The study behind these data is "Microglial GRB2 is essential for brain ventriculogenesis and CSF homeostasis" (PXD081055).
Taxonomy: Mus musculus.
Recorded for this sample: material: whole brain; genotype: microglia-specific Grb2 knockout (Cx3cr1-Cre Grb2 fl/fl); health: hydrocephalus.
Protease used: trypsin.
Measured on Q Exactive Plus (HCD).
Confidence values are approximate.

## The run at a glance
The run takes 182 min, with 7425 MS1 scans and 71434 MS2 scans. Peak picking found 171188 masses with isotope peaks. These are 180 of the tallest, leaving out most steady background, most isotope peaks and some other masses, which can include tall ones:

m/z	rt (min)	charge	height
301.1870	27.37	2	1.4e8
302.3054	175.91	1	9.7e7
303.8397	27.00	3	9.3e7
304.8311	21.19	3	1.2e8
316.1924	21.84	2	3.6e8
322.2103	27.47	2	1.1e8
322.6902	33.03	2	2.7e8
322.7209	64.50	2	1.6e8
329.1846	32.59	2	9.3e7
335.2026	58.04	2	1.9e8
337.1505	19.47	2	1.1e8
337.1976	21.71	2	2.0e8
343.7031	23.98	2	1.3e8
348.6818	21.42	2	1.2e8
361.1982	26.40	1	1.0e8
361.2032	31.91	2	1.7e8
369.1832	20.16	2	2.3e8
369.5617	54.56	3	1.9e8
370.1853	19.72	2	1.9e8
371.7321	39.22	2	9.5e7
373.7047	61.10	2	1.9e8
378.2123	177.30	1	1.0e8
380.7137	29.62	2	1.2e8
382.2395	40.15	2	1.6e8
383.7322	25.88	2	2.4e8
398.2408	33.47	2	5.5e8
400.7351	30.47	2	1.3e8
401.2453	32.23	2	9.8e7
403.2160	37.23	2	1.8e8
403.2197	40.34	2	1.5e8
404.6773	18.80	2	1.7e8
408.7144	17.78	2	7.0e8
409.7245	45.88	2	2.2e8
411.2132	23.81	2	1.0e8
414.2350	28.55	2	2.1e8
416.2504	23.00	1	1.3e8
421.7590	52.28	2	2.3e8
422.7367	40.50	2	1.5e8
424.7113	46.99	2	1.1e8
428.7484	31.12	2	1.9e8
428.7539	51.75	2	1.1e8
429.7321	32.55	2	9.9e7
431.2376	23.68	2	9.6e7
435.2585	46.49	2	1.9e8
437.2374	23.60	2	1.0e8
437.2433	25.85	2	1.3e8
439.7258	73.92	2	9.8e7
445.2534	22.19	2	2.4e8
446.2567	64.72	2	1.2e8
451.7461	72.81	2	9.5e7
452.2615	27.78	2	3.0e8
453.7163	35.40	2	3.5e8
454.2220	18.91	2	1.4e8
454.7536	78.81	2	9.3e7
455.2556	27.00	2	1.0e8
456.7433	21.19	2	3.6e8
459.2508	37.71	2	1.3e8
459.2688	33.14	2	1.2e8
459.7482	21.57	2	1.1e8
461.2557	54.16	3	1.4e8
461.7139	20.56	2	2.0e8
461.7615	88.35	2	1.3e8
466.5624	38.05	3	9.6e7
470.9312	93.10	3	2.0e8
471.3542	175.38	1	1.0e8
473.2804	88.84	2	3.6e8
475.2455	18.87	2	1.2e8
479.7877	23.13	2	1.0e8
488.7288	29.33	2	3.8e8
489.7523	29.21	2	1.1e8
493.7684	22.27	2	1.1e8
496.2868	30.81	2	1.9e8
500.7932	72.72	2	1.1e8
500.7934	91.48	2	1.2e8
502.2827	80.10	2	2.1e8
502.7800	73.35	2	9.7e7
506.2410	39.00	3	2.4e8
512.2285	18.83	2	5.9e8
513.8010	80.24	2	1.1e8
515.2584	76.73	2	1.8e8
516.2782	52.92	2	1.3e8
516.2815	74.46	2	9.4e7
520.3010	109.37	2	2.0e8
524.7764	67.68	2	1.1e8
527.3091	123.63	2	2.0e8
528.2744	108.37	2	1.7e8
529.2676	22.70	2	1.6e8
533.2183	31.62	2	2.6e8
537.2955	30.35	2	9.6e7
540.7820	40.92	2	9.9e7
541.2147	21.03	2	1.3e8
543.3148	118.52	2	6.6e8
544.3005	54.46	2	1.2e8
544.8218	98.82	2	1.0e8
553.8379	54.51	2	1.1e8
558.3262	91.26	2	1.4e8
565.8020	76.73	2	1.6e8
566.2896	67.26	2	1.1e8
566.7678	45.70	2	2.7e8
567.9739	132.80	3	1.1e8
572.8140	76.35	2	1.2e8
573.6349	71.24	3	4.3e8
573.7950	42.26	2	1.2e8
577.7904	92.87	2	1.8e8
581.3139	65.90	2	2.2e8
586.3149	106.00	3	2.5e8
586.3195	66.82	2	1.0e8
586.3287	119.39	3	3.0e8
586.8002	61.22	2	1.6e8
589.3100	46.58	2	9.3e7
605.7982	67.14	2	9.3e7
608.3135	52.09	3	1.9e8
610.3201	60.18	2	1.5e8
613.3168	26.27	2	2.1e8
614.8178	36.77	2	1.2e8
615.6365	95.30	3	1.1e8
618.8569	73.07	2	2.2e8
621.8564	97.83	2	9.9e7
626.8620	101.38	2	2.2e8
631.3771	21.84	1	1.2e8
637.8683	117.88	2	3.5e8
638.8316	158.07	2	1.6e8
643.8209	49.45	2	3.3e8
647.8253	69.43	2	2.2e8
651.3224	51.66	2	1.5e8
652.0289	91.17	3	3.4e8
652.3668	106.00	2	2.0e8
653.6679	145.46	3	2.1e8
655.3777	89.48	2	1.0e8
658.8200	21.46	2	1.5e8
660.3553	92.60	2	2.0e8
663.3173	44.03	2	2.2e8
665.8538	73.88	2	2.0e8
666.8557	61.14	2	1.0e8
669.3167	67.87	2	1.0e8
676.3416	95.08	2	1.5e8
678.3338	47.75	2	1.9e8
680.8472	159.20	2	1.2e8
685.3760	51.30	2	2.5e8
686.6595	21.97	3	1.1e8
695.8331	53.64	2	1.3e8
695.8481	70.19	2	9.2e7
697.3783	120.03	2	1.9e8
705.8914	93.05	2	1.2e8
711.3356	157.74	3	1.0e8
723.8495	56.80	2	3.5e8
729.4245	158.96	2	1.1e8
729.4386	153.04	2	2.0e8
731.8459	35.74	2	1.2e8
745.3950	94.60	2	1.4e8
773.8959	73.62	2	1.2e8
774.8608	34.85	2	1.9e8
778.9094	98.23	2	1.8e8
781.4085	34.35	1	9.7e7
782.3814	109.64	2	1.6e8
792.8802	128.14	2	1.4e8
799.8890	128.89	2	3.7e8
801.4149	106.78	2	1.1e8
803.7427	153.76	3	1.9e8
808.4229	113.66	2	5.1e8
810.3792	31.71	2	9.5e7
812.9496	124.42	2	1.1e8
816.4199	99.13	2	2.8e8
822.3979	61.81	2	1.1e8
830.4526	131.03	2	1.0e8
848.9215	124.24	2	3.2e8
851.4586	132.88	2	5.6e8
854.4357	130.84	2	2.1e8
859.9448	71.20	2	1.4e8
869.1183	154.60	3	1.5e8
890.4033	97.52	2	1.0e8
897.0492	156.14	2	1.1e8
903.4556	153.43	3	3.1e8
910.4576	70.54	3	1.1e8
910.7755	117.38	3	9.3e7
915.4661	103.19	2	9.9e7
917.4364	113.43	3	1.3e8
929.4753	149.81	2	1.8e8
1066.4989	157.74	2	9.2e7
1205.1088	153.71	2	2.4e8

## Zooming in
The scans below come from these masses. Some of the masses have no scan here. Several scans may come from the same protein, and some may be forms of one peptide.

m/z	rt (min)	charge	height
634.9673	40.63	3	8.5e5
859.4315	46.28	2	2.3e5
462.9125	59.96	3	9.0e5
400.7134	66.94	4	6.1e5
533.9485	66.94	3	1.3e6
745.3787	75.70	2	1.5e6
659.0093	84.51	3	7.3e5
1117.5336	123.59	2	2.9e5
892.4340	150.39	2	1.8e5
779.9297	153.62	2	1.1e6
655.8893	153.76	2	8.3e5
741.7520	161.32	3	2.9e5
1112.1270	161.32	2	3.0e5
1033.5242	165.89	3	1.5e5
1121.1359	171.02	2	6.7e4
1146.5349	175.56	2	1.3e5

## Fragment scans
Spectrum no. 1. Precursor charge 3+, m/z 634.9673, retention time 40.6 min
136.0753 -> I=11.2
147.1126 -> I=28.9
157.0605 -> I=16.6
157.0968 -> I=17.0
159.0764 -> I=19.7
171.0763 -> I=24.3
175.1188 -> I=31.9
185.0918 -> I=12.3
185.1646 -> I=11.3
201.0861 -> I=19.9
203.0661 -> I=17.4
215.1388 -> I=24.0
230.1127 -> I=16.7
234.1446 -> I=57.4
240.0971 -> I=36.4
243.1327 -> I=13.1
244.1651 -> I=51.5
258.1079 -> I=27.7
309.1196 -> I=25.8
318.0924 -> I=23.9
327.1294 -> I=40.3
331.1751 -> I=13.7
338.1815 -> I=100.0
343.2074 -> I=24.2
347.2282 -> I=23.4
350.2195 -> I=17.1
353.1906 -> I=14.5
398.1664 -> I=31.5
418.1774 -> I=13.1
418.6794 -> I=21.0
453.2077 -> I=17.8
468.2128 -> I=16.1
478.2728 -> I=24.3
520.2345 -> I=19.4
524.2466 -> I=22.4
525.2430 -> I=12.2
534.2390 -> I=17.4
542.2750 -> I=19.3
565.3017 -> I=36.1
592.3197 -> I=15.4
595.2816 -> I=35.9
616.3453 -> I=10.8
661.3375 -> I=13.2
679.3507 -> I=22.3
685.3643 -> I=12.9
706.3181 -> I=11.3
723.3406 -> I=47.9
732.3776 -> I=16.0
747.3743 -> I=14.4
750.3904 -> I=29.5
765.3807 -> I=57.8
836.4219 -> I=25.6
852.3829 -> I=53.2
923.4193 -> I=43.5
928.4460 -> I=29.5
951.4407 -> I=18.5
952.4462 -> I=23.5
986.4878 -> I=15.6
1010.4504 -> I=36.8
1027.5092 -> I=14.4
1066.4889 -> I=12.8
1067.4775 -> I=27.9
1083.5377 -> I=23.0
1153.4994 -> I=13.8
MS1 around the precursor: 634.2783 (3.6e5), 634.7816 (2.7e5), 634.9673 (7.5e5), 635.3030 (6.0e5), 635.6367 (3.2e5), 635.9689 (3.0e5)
Peak annotations:
  147.1126 y1 +K
  234.1446 y2 +S
  347.2282 y3 +I
  565.3017 y5 +SM
  765.3807 y7 +EA
  836.4219 y8 +A
  951.4407 y9 +D
  1066.4889 y10 +D
  1153.4994 y11 +S
  350.2195 b3 +LVH
  478.2728 b4 +Q
  592.3197 b5 +N
  679.3507 b6 +S
  750.3904 b7 +A
  952.4462 b9 +SD
  1067.4775 b10 +D
  534.2390 b10++
  747.3743 y7-H2O
  661.3375 b6-H2O
  331.1751 b6-H2O++
  732.3776 b7-H2O
  468.2128 b9-NH3++
  525.2430 b10-H2O++
  185.1646 a2
  318.0924 int. SDD
Best candidate: LVHQNSASDDAEASMISK
Estimated confidence: confident

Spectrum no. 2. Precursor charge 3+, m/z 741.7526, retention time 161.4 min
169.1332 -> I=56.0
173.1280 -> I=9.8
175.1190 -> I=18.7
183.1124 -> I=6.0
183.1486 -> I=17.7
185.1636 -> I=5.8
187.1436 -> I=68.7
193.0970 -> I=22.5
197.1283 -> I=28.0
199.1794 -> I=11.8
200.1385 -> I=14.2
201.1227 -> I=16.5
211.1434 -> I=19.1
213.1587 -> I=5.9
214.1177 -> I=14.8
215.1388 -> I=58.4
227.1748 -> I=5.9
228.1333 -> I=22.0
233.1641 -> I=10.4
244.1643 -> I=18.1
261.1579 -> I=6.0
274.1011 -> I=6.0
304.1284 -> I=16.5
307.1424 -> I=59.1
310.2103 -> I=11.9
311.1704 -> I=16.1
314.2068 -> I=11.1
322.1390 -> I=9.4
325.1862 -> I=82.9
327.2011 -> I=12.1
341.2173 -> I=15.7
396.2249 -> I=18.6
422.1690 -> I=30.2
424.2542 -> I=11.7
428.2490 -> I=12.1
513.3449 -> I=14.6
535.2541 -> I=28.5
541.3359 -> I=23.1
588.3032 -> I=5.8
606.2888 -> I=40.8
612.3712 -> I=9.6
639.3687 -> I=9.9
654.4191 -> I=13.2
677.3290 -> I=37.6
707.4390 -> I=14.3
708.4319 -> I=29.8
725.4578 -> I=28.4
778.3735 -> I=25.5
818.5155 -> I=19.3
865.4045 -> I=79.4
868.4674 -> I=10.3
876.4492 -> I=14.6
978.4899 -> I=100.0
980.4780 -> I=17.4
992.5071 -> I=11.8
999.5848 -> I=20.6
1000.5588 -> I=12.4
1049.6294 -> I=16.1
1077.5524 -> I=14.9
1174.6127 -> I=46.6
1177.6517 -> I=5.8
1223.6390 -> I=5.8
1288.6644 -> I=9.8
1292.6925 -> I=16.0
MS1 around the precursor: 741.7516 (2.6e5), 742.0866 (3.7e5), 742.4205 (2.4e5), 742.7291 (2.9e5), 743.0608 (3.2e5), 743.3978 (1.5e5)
Peak annotations:
  307.1424 y2 +C(cam)K
  422.1690 y3 +D
  535.2541 y4 +L
  606.2888 y5 +A
  677.3290 y6 +A
  778.3735 y7 +T
  865.4045 y8 +S
  978.4899 y9 +L
  1077.5524 y10 +V
  1174.6127 y11 +P
  1288.6644 y12 +N
  215.1388 b2 +TL
  314.2068 b3 +V
  428.2490 b4 +N
  541.3359 b5 +L
  654.4191 b6 +L
  725.4578 b7 +A
  1049.6294 b10 +PLN
  197.1283 b2-H2O
  707.4390 b7-H2O
  708.4319 b7-NH3
  187.1436 a2
  173.1280 int. LS-CO
  183.1124 int. LS-H2O
  183.1486 int. PL-CO
  185.1636 int. LV-CO
  199.1794 int. LL-CO
  200.1385 int. NL-CO
  201.1227 int. LS
  211.1434 int. PL
  213.1587 int. LV
  214.1177 int. VN
  227.1748 int. LL
  228.1333 int. NL
  310.2103 int. PVL
  311.1704 int. NPV
  325.1862 int. PLN
  327.2011 int. LVN
  341.2173 int. NLL
  396.2249 int. APLN
  424.2542 int. LNPV
Best candidate: TLVNLLAPLNPVLSTAALDC(cam)K
Estimated confidence: confident

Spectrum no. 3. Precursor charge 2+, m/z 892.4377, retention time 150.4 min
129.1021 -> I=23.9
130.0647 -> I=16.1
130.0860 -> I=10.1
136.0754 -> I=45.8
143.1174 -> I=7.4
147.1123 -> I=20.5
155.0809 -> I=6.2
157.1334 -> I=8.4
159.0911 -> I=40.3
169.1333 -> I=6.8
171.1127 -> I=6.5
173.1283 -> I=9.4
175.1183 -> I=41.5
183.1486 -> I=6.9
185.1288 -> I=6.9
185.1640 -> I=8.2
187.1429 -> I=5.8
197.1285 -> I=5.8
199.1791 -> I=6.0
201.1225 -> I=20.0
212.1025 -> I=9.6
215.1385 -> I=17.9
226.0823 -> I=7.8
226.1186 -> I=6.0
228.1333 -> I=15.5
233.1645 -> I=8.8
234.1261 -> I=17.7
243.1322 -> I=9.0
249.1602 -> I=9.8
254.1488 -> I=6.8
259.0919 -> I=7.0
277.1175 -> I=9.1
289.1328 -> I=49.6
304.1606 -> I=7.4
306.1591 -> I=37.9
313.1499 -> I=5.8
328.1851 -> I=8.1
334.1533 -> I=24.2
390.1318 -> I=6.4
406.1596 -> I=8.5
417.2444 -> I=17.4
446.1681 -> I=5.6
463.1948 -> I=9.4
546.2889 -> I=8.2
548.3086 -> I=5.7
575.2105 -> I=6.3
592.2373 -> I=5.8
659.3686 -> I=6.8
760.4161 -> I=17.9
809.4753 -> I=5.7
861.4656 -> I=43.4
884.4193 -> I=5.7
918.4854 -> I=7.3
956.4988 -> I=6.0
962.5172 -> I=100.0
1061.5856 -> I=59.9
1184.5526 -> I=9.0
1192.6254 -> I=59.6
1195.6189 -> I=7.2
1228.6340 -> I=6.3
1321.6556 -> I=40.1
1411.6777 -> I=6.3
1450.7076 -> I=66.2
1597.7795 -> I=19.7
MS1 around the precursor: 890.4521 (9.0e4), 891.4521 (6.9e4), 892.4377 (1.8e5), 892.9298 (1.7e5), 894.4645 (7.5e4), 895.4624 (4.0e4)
Peak annotations:
  175.1183 y1 +R
  304.1606 y2 +E
  417.2444 y3 +L
  546.2889 y4 +E
  659.3686 y5 +L
  760.4161 y6 +T
  861.4656 y7 +T
  962.5172 y8 +T
  1061.5856 y9 +V
  1192.6254 y10 +M
  1321.6556 y11 +E
  1450.7076 y12 +E
  1597.7795 y13 +F
  334.1533 b2 +WF
  463.1948 b3 +E
  592.2373 b4 +E
  306.1591 a2
  173.1283 int. VT-CO
  187.1429 int. TL-CO
  197.1285 int. TL-H2O
  201.1225 int. VT
  215.1385 int. TL
  243.1322 int. LE
  259.0919 int. EE
  277.1175 int. FE
  390.1318 int. EEM
  406.1596 int. FEE
  159.0911 imm(W)
Best candidate: WFEEMVTTTLELER
Estimated confidence: fairly confident

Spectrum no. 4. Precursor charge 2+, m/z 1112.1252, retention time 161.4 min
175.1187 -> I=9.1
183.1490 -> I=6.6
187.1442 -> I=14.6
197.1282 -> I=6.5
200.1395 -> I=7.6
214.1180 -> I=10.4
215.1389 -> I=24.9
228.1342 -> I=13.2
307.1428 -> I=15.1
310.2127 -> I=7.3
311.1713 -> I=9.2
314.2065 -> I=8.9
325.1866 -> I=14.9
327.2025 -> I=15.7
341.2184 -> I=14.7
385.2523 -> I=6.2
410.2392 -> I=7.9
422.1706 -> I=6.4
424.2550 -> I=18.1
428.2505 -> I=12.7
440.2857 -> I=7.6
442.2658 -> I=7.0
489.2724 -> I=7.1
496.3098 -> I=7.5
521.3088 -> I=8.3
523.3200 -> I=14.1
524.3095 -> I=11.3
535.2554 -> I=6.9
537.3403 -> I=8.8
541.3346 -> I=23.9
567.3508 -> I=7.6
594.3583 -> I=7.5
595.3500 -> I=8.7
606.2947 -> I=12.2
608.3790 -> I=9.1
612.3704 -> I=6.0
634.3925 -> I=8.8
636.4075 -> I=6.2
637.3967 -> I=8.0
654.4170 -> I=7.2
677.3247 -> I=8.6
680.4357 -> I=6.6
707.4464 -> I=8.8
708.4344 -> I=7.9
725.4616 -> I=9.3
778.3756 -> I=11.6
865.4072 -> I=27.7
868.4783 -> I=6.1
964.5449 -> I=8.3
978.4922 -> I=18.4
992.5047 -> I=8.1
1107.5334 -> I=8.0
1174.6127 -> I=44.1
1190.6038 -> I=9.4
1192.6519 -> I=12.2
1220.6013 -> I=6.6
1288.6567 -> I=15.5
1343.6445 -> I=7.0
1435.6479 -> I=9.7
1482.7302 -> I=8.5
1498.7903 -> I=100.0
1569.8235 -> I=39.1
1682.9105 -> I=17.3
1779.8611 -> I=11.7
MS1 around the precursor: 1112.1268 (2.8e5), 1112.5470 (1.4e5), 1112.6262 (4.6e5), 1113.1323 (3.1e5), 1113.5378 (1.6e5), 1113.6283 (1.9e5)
Same neutral mass as scan 2, in a different charge state and at about the same time. The peaks in common include scan 2's y4, y5, y6, y7, y8, y9, y11 and y12.
Peak annotations:
  307.1428 y2 +C(cam)K
  422.1706 y3 +D
  535.2554 y4 +L
  606.2947 y5 +A
  677.3247 y6 +A
  778.3756 y7 +T
  865.4072 y8 +S
  978.4922 y9 +L
  1174.6127 y11 +PV
  1288.6567 y12 +N
  1498.7903 y14 +PL
  1569.8235 y15 +A
  1682.9105 y16 +L
  215.1389 b2 +TL
  314.2065 b3 +V
  428.2505 b4 +N
  541.3346 b5 +L
  654.4170 b6 +L
  725.4616 b7 +A
  197.1282 b2-H2O
  410.2392 b4-H2O
  523.3200 b5-H2O
  524.3095 b5-NH3
  636.4075 b6-H2O
  637.3967 b6-NH3
  707.4464 b7-H2O
  708.4344 b7-NH3
  187.1442 a2
  200.1395 int. NL-CO
  214.1180 int. VN
  228.1342 int. NL
  310.2127 int. PVL
  311.1713 int. NPV
  325.1866 int. PLN
  327.2025 int. LVN
  341.2184 int. NLL
  424.2550 int. LNPV
  440.2857 int. LVNL
  521.3088 int. PLNPV
  634.3925 int. PLNPVL
Best candidate: TLVNLLAPLNPVLSTAALDC(cam)K
Estimated confidence: confident

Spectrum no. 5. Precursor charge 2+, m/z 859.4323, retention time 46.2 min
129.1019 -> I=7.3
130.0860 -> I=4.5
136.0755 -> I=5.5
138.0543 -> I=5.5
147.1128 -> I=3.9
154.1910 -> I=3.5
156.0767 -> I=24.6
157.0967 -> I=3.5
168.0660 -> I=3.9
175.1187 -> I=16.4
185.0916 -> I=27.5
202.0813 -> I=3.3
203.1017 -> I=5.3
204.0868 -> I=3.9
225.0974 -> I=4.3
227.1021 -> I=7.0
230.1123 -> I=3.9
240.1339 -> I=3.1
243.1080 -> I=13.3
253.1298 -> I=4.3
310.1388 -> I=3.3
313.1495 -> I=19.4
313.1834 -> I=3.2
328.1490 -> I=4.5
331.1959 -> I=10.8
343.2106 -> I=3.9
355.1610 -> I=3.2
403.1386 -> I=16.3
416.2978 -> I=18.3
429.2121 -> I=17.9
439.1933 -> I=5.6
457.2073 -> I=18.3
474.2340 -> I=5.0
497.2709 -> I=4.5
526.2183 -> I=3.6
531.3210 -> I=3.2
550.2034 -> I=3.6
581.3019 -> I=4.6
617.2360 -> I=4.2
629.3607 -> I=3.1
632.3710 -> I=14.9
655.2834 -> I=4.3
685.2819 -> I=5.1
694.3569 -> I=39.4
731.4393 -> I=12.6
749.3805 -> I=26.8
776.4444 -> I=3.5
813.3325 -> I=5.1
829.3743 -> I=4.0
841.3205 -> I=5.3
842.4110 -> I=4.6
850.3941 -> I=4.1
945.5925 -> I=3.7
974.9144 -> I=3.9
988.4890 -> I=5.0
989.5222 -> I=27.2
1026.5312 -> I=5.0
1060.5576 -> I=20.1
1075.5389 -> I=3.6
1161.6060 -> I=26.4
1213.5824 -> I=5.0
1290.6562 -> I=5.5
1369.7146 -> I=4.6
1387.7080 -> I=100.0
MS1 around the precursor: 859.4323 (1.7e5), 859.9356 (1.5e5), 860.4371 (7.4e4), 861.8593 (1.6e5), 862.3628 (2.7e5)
Peak annotations:
  175.1187 y1 +R
  416.2978 y3 +LK
  531.3210 y4 +D
  632.3710 y5 +T
  731.4393 y6 +V
  989.5222 y8 +EE
  1060.5576 y9 +A
  1161.6060 y10 +T
  581.3019 y10++
  1290.6562 y11 +E
  1387.7080 y12 +P
  694.3569 y12++
  203.1017 b2 +TT
  749.3805 y13-H2O++
  185.0916 b2-H2O
  313.1495 b3-H2O
  227.1021 int. PE
  230.1123 int. TQ
  310.1388 int. PET-H2O
  328.1490 int. PET
  355.1610 int. QPE
Best candidate: TTQPETAEEVTDLKR
Estimated confidence: confident

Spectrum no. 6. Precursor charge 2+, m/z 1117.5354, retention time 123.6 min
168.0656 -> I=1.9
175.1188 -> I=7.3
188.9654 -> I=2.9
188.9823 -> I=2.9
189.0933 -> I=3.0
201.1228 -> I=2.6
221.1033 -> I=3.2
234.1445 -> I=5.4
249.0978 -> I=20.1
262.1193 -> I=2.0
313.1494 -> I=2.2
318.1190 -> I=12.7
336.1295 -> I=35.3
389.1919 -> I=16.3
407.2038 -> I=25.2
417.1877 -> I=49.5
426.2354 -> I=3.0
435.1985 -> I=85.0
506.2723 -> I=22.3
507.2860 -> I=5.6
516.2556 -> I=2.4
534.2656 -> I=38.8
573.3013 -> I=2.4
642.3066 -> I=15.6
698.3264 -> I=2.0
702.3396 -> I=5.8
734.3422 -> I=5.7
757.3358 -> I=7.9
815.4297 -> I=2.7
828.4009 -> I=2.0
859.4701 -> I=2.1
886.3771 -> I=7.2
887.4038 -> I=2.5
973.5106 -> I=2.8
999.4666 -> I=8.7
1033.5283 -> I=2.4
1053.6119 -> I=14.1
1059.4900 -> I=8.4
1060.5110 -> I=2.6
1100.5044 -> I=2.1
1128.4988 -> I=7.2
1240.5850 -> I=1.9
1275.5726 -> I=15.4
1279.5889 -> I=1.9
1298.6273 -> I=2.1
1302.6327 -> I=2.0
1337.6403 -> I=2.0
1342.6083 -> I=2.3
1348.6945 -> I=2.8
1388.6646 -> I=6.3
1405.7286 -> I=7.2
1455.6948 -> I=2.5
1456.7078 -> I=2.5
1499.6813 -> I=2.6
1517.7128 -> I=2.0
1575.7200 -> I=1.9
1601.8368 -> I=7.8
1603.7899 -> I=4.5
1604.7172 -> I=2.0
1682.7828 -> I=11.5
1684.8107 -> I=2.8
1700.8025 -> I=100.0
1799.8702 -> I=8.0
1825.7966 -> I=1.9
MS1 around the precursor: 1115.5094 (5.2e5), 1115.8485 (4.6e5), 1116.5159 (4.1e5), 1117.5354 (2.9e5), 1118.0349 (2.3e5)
Peak annotations:
  642.3066 y6
  757.3358 y7 +D
  886.3771 y8 +E
  999.4666 y9 +L
  1128.4988 y10 +E
  1275.5726 y11 +F
  1388.6646 y12 +I
  1700.8025 y15 +PSQ
  1799.8702 y16 +V
  249.0978 b2 +(pyro)-QH
  336.1295 b3 +S
  435.1985 b4 +V
  534.2656 b5 +V
  1348.6945 b12
  1499.6813 y13-NH3
  1682.7828 y15-H2O
  318.1190 b3-H2O
  417.1877 b4-H2O
  516.2556 b5-H2O
  828.4009 b8-H2O
  1575.7200 b14-NH3
  221.1033 a2
  407.2038 a4
  506.2723 a5
  313.1494 int. PSQ
  426.2354 int. PSQI
  573.3013 int. PSQIF
Best candidate: (pyro)-QHSVVPSQIFELEDGTSSYK
Estimated confidence: confident

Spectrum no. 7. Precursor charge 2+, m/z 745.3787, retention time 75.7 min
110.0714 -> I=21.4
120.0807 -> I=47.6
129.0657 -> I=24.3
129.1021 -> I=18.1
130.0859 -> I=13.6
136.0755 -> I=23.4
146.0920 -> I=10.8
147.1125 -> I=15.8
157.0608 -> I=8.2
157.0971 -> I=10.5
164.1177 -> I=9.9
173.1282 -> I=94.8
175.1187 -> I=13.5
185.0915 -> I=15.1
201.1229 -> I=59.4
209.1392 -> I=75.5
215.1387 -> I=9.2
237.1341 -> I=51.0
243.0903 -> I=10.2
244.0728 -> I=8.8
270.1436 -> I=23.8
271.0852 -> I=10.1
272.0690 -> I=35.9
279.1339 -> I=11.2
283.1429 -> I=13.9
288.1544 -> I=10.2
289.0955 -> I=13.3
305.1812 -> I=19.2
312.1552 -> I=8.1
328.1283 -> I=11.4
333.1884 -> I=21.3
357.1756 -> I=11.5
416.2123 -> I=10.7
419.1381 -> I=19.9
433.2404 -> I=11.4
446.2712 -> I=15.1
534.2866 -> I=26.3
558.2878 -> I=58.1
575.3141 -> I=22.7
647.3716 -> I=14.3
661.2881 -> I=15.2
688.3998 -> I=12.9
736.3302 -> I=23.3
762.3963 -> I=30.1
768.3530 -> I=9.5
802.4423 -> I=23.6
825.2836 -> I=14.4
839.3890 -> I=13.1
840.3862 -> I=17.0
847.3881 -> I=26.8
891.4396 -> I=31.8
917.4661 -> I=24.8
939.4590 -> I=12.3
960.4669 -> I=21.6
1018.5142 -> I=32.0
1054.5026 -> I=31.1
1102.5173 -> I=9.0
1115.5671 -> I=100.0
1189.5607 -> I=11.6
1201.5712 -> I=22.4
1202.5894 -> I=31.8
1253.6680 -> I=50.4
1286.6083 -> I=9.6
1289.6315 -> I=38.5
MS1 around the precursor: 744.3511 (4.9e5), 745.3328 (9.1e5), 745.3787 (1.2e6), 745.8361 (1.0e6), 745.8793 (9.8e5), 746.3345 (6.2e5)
Peak annotations:
  175.1187 y1 +R
  333.1884 y3 +SA
  446.2712 y4 +L
  575.3141 y5 +E
  688.3998 y6 +L
  802.4423 y7 +N
  917.4661 y8 +D
  1018.5142 y9 +T
  1115.5671 y10 +P
  558.2878 y10++
  1202.5894 y11 +S
  1289.6315 y12 +S
  201.1229 b2 +SL
  288.1544 b3 +S
  270.1436 b3-H2O
  357.1756 b4-H2O
  173.1282 a2
Best candidate: SLSSPTDNLELSAR
Estimated confidence: confident
Looks chimeric with: QC(cam)FYEDITQGTK (2+), giving y1 147.1125, b2 289.0955, y3 305.1812, y4 433.2404, y5 534.2866, y6 647.3716, y7 762.3963, y8 891.4396, y9 1054.5026, y10 1201.5712

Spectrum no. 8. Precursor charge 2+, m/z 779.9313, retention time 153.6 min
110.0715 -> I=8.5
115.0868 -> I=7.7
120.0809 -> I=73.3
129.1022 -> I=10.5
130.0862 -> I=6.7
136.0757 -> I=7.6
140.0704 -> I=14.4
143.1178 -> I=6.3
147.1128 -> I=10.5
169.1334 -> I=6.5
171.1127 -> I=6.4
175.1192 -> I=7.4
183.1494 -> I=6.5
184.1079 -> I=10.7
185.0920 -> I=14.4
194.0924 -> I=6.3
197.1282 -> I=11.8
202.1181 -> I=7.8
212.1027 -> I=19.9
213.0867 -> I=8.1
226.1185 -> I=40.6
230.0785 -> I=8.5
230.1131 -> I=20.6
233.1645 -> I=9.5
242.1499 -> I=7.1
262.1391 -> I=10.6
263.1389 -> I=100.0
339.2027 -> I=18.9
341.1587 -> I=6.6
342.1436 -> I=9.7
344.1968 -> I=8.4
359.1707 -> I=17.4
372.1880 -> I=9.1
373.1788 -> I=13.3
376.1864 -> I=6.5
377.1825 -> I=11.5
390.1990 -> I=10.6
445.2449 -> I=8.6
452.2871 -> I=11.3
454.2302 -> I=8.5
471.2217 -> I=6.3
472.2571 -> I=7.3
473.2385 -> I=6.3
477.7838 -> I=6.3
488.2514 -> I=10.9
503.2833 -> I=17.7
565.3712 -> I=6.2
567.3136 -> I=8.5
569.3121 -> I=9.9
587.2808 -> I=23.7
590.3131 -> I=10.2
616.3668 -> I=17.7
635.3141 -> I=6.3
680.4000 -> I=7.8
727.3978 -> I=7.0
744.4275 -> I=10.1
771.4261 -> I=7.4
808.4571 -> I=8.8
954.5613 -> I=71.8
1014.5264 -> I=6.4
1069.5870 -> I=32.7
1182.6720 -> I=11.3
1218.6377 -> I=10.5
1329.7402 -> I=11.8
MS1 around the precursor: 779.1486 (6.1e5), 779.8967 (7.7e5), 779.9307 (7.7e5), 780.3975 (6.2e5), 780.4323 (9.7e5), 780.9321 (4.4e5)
Peak annotations:
  147.1128 y1 +K
  262.1391 y2 +D
  390.1990 y3 +Q
  503.2833 y4 +L
  616.3668 y5 +L
  744.4275 y6 +Q
  954.5613 y8 +PL
  477.7838 y8++
  1069.5870 y9 +D
  1182.6720 y10 +I
  1329.7402 y11 +F
  230.1131 b2 +QT
  377.1825 b3 +F
  129.1022 y1-H2O
  130.0862 y1-NH3
  372.1880 y3-H2O
  727.3978 y6-NH3
  212.1027 b2-H2O
  213.0867 b2-NH3
  359.1707 b3-H2O
  472.2571 b4-H2O
  473.2385 b4-NH3
  587.2808 b5-H2O
  202.1181 a2
  242.1499 int. LQ
  339.2027 int. PLQ
  376.1864 int. FID
  452.2871 int. PLQL
  454.2302 int. DPLQ
  565.3712 int. PLQLL
  120.0809 imm(F)
Best candidate: QTFIDPLQLLQDK
Estimated confidence: confident

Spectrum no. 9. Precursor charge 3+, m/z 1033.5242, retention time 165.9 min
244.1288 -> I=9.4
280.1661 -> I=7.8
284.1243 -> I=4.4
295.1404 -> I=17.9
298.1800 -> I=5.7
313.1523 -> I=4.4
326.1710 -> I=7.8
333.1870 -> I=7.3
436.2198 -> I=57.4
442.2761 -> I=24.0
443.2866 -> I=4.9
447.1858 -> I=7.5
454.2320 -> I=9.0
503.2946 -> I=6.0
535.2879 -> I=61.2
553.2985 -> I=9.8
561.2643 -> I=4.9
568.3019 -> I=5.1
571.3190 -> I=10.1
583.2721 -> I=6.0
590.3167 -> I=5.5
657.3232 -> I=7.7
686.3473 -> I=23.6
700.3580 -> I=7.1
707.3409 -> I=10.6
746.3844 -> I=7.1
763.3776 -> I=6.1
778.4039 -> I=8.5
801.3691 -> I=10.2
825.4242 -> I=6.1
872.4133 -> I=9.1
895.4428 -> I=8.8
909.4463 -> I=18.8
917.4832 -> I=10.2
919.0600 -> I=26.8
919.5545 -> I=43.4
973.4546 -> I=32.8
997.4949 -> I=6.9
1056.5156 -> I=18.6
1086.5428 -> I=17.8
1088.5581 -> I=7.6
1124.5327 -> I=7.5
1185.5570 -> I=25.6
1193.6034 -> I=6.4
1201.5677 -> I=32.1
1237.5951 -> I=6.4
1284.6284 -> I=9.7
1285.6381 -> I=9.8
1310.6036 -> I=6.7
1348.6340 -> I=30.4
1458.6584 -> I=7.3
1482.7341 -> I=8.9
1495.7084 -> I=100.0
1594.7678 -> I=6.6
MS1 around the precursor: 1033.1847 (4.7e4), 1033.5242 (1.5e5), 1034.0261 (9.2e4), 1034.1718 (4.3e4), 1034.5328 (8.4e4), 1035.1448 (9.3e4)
Peak annotations:
  333.1870 y3 +ASR
  503.2946 y5 +AV
  778.4039 y8 +STS
  909.4463 y9 +M
  1056.5156 y10 +F
  1185.5570 y11 +E
  1284.6284 y12 +V
  707.3409 b6
  917.4832 b8 +PI
  1594.7678 y15-NH3
  1285.6381 y12 13C
Best candidate: FLPEGYPIPLDLEQQAVEFMSTSAVASR as its M+3 isotope
Estimated confidence: fairly confident

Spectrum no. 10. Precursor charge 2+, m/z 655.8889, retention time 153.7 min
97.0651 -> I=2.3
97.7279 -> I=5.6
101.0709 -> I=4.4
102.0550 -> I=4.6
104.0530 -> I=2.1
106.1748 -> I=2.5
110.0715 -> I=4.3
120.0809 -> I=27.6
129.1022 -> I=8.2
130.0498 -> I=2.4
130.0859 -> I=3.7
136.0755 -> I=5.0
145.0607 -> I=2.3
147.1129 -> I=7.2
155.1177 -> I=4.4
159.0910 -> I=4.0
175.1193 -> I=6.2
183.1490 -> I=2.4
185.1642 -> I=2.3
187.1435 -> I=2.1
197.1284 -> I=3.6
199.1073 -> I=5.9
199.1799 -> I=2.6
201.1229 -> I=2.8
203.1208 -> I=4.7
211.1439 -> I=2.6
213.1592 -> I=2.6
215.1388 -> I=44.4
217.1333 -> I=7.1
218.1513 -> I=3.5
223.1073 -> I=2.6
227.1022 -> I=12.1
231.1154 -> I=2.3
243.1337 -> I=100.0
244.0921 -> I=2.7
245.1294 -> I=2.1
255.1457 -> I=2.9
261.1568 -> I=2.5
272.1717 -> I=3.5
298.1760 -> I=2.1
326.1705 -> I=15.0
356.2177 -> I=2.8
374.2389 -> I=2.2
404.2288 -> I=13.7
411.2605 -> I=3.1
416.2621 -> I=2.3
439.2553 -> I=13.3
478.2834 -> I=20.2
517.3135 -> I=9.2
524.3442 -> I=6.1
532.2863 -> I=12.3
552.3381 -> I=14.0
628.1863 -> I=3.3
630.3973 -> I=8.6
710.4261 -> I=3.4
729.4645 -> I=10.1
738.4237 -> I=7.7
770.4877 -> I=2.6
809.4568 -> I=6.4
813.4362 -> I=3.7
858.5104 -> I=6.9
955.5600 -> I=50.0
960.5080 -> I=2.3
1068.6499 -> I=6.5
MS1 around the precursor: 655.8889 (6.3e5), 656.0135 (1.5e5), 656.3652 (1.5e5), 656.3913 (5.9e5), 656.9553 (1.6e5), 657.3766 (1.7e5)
Peak annotations:
  147.1129 y1 +K
  218.1513 y2 +A
  404.2288 y3 +W
  517.3135 y4 +L
  630.3973 y5 +L
  729.4645 y6 +V
  858.5104 y7 +E
  955.5600 y8 +P
  478.2834 y8++
  1068.6499 y9 +I
  243.1337 b2 +IE
  356.2177 b3 +I
  129.1022 y1-H2O
  130.0859 y1-NH3
  201.1229 y2-NH3
  215.1388 a2
  183.1490 int. IP-CO
  185.1642 int. VL-CO
  199.1073 int. PE-CO
  211.1439 int. IP
  213.1592 int. VL
  227.1022 int. PE
  326.1705 int. PEV
  439.2553 int. IPEV
  552.3381 int. PEVLL
  102.0550 imm(E)
  159.0910 imm(W)
Best candidate: IEIPEVLLWAK
Estimated confidence: confident

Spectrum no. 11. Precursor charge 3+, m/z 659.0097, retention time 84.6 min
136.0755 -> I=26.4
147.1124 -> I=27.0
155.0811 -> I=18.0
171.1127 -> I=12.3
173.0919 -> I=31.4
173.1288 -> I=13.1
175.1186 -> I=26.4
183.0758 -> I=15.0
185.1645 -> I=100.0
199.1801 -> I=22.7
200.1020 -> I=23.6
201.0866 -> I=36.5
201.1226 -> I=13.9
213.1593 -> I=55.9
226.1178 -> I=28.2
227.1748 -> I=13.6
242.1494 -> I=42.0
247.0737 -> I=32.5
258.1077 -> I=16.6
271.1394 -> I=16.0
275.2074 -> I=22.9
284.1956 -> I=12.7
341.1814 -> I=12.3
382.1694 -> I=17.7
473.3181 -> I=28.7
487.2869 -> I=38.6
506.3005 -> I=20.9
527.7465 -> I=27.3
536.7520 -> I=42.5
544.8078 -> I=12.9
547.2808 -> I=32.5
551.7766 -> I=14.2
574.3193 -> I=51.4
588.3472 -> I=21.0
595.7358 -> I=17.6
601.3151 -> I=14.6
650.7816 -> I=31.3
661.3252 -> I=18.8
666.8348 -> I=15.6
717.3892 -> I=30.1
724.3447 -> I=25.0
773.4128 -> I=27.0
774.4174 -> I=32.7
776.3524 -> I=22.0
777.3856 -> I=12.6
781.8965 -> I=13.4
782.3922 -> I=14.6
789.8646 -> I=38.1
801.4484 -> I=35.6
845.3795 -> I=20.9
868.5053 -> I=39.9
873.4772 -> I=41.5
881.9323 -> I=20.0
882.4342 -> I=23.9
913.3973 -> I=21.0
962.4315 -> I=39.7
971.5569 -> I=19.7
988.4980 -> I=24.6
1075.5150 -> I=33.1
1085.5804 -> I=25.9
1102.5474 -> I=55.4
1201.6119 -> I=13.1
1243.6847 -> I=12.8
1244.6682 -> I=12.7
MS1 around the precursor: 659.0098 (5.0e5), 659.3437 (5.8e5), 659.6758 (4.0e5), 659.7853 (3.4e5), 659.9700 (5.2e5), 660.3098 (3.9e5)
Peak annotations:
  147.1124 y1 +K
  275.2074 y2 +K
  487.2869 y4 +PD
  574.3193 y5 +S
  801.4484 y7 +NI
  971.5569 y9 +GI
  1085.5804 y10 +N
  781.8965 y15++
  881.9323 y17++ +AE
  213.1593 b2 +LV
  284.1956 b3 +A
  185.1645 a2
  258.1077 int. AEG
  341.1814 int. PDK
  782.3922 y15++ 13C
  882.4342 y17++ 13C
Best candidate: LVAEGFDSANGINISPDKK
Estimated confidence: confident
Looks chimeric with: EAAQMDMVNDGVEDLRGK (3+), giving b2 201.0866, y4 473.3181, y5 588.3472, y6 717.3892, y8 873.4772, y9 988.4980, y10 1102.5474, y11 1201.6119

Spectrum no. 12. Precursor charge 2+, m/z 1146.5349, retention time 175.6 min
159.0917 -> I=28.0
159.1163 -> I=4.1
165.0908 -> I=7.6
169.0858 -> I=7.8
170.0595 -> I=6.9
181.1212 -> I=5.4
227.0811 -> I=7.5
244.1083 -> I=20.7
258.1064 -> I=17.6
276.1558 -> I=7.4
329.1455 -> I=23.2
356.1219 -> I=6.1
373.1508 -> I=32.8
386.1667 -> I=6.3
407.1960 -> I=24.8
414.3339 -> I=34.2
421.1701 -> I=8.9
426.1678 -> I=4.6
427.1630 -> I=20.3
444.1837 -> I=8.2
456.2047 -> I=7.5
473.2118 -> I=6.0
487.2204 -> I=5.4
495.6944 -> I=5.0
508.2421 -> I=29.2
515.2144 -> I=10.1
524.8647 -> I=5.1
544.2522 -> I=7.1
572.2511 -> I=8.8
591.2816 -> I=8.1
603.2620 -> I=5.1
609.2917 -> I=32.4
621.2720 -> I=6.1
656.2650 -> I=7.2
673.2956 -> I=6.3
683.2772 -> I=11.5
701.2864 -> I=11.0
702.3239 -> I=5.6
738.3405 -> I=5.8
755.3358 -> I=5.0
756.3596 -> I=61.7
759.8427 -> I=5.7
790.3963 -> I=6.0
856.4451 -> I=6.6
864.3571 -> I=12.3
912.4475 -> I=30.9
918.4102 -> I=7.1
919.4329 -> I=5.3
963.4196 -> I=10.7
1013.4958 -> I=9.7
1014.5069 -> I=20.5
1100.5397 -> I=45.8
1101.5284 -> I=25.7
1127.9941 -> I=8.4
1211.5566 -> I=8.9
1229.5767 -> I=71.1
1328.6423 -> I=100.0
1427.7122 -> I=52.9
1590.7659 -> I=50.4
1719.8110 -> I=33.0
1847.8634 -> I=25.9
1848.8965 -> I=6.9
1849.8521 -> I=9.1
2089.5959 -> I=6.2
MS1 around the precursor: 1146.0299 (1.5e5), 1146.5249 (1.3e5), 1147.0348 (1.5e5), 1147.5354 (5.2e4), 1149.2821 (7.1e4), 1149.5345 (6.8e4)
Peak annotations: no assignments
Best candidate: unassigned
Some peaks fit a peptide that may have been co-isolated: WGEAGAEYVVESTGVFTTMEK (2+), giving b2 244.1083, y2 276.1558, b3 373.1508, y3 407.1960, y4 508.2421, y5 609.2917, b7 701.2864, y6 756.3596, b8 864.3571, y8 912.4475, b9 963.4196, y9 1013.4958, y11 1229.5767, y12 1328.6423, y13 1427.7122, y14 1590.7659, y15 1719.8110, y17 1847.8634

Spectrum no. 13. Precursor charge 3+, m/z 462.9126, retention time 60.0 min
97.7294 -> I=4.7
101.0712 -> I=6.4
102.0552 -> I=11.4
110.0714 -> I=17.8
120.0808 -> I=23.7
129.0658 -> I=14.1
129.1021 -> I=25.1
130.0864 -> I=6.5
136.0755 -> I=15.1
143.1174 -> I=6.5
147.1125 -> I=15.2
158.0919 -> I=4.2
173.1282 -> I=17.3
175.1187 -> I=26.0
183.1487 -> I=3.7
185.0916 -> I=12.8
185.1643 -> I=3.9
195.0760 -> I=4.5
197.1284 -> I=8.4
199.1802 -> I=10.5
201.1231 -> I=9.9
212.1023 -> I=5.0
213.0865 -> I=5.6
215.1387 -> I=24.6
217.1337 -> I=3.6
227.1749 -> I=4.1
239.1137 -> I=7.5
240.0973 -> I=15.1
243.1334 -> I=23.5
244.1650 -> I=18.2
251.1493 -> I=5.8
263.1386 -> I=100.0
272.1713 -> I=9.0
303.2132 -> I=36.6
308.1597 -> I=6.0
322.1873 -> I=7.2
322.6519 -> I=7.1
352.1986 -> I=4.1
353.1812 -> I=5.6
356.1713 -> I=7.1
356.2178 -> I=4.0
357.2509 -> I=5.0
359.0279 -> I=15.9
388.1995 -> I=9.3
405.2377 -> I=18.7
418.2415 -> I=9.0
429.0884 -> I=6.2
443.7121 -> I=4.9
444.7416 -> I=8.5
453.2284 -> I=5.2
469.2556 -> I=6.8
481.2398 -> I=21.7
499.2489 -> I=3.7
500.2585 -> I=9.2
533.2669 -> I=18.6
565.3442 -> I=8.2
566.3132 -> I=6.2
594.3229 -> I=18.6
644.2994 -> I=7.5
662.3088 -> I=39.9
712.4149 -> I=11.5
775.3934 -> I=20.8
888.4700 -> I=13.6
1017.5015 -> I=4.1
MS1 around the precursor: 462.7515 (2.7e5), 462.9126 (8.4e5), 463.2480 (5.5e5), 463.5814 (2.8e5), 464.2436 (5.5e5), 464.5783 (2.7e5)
Peak annotations:
  175.1187 y1 +R
  303.2132 y2 +K
  418.2415 y3 +D
  533.2669 y4 +D
  662.3088 y5 +E
  775.3934 y6 +L
  388.1995 y6++
  888.4700 y7 +L
  444.7416 y7++
  499.2489 b4
  158.0919 y1-NH3
  644.2994 y5-H2O
  322.6519 y5-H2O++
  500.2585 y8-H2O++
  239.1137 b2-H2O
  240.0973 b2-NH3
  352.1986 b3-H2O
  353.1812 b3-NH3
  481.2398 b4-H2O
  594.3229 b5-H2O
  101.0712 a1
  356.2178 int. LEL
  102.0552 imm(E)
Best candidate: QQLELLEDDKR
Estimated confidence: confident

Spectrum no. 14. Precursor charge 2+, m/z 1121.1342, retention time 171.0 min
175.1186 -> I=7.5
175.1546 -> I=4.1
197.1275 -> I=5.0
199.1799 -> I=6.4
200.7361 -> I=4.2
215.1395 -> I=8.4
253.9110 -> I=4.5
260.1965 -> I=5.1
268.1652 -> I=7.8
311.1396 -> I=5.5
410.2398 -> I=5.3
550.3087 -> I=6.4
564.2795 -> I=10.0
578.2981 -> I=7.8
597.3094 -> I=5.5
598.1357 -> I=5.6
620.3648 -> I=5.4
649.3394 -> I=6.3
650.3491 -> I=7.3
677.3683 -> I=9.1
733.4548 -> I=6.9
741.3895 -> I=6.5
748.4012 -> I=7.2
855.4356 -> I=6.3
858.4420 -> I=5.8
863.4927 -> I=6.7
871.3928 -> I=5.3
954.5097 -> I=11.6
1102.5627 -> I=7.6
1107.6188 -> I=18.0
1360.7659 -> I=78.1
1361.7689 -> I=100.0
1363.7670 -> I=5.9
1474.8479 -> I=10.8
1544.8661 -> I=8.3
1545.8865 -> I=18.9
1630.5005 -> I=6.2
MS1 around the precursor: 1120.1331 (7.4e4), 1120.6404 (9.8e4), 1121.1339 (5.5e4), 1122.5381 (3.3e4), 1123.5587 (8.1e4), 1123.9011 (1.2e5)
Peak annotations: no assignments
Best candidate: unidentified

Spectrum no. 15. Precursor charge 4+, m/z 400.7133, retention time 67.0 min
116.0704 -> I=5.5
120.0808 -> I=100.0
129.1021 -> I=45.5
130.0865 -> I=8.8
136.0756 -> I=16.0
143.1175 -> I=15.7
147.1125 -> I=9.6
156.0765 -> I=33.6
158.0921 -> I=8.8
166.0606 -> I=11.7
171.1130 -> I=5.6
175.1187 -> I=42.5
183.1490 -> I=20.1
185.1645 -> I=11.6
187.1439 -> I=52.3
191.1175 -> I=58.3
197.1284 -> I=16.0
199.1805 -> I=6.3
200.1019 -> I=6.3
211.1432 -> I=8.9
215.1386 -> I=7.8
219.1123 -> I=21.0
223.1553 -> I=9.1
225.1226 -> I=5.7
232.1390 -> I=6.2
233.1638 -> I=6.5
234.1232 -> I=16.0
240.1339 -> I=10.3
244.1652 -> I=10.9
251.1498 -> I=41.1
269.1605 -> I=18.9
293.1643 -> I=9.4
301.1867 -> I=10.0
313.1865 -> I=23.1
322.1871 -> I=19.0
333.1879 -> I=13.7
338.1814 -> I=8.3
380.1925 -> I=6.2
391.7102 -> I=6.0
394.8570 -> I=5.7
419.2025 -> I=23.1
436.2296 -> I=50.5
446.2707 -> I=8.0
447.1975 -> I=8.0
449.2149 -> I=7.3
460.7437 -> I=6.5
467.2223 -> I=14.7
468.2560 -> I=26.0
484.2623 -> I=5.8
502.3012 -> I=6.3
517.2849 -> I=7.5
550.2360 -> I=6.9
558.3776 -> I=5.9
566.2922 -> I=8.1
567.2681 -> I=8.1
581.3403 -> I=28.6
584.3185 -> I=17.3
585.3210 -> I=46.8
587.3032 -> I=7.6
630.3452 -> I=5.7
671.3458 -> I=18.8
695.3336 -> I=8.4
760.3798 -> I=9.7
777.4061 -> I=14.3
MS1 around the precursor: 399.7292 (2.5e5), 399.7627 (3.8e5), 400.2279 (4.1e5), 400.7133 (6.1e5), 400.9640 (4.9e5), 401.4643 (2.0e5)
Peak annotations:
  175.1187 y1 +R
  322.1871 y2 +F
  436.2296 y3 +N
  567.2681 y4 +M
  777.4061 y6 +PL
  251.1498 b2 +LH
  338.1814 b3 +S
  467.2223 b4 +E
  566.2922 b5 +V
  695.3336 b6 +E
  460.7437 b8++ +KP
  517.2849 b9++ +L
  158.0921 y1-NH3
  419.2025 y3-NH3
  760.3798 y6-NH3
  449.2149 b4-H2O
  223.1553 a2
  120.0808 imm(F)
Best candidate: LHSEVEKPLMNFR
Estimated confidence: confident

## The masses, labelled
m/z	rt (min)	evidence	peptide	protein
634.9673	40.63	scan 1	LVHQNSASDDAEASMISK	Cul1
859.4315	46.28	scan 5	TTQPETAEEVTDLKR	Shtn1
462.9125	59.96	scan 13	QQLELLEDDKR	Shtn1
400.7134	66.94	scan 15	LHSEVEKPLMNFR	Gas7
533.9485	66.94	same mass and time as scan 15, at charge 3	LHSEVEKPLMNFR	Gas7
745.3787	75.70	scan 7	SLSSPTDNLELSAR	Git1
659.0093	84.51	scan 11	LVAEGFDSANGINISPDKK	Pon2
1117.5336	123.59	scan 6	(pyro)-QHSVVPSQIFELEDGTSSYK	Hnrnpll
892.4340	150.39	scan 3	WFEEMVTTTLELER	Gas7
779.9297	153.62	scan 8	QTFIDPLQLLQDK	Sh3gl3
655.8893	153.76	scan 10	IEIPEVLLWAK	Rapgef1
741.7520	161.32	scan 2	TLVNLLAPLNPVLSTAALDC(cam)K	Mrps30
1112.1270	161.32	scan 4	TLVNLLAPLNPVLSTAALDC(cam)K	Mrps30
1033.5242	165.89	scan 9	FLPEGYPIPLDLEQQAVEFMSTSAVASR as its M+3 isotope	Rapgef1
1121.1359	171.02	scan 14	unknown	-
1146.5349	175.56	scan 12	unknown	-

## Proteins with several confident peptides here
- Scans 3 and 15: 2 peptides of Growth arrest-specific protein 7 (Gas7, Q60780). These scans cover residues 241-253 and 342-355 of its 421 residues.
- Scans 5 and 13: 2 peptides of Shootin-1 (Shtn1, Q8K2Q9). These scans cover residues 308-318 and 393-407 of its 631 residues.
- Scans 9 and 10: 2 peptides of CRK SH3-binding GNRP (Rapgef1, Q3UHC1). These scans cover residues 72-99 and 1006-1016 of its 1224 residues.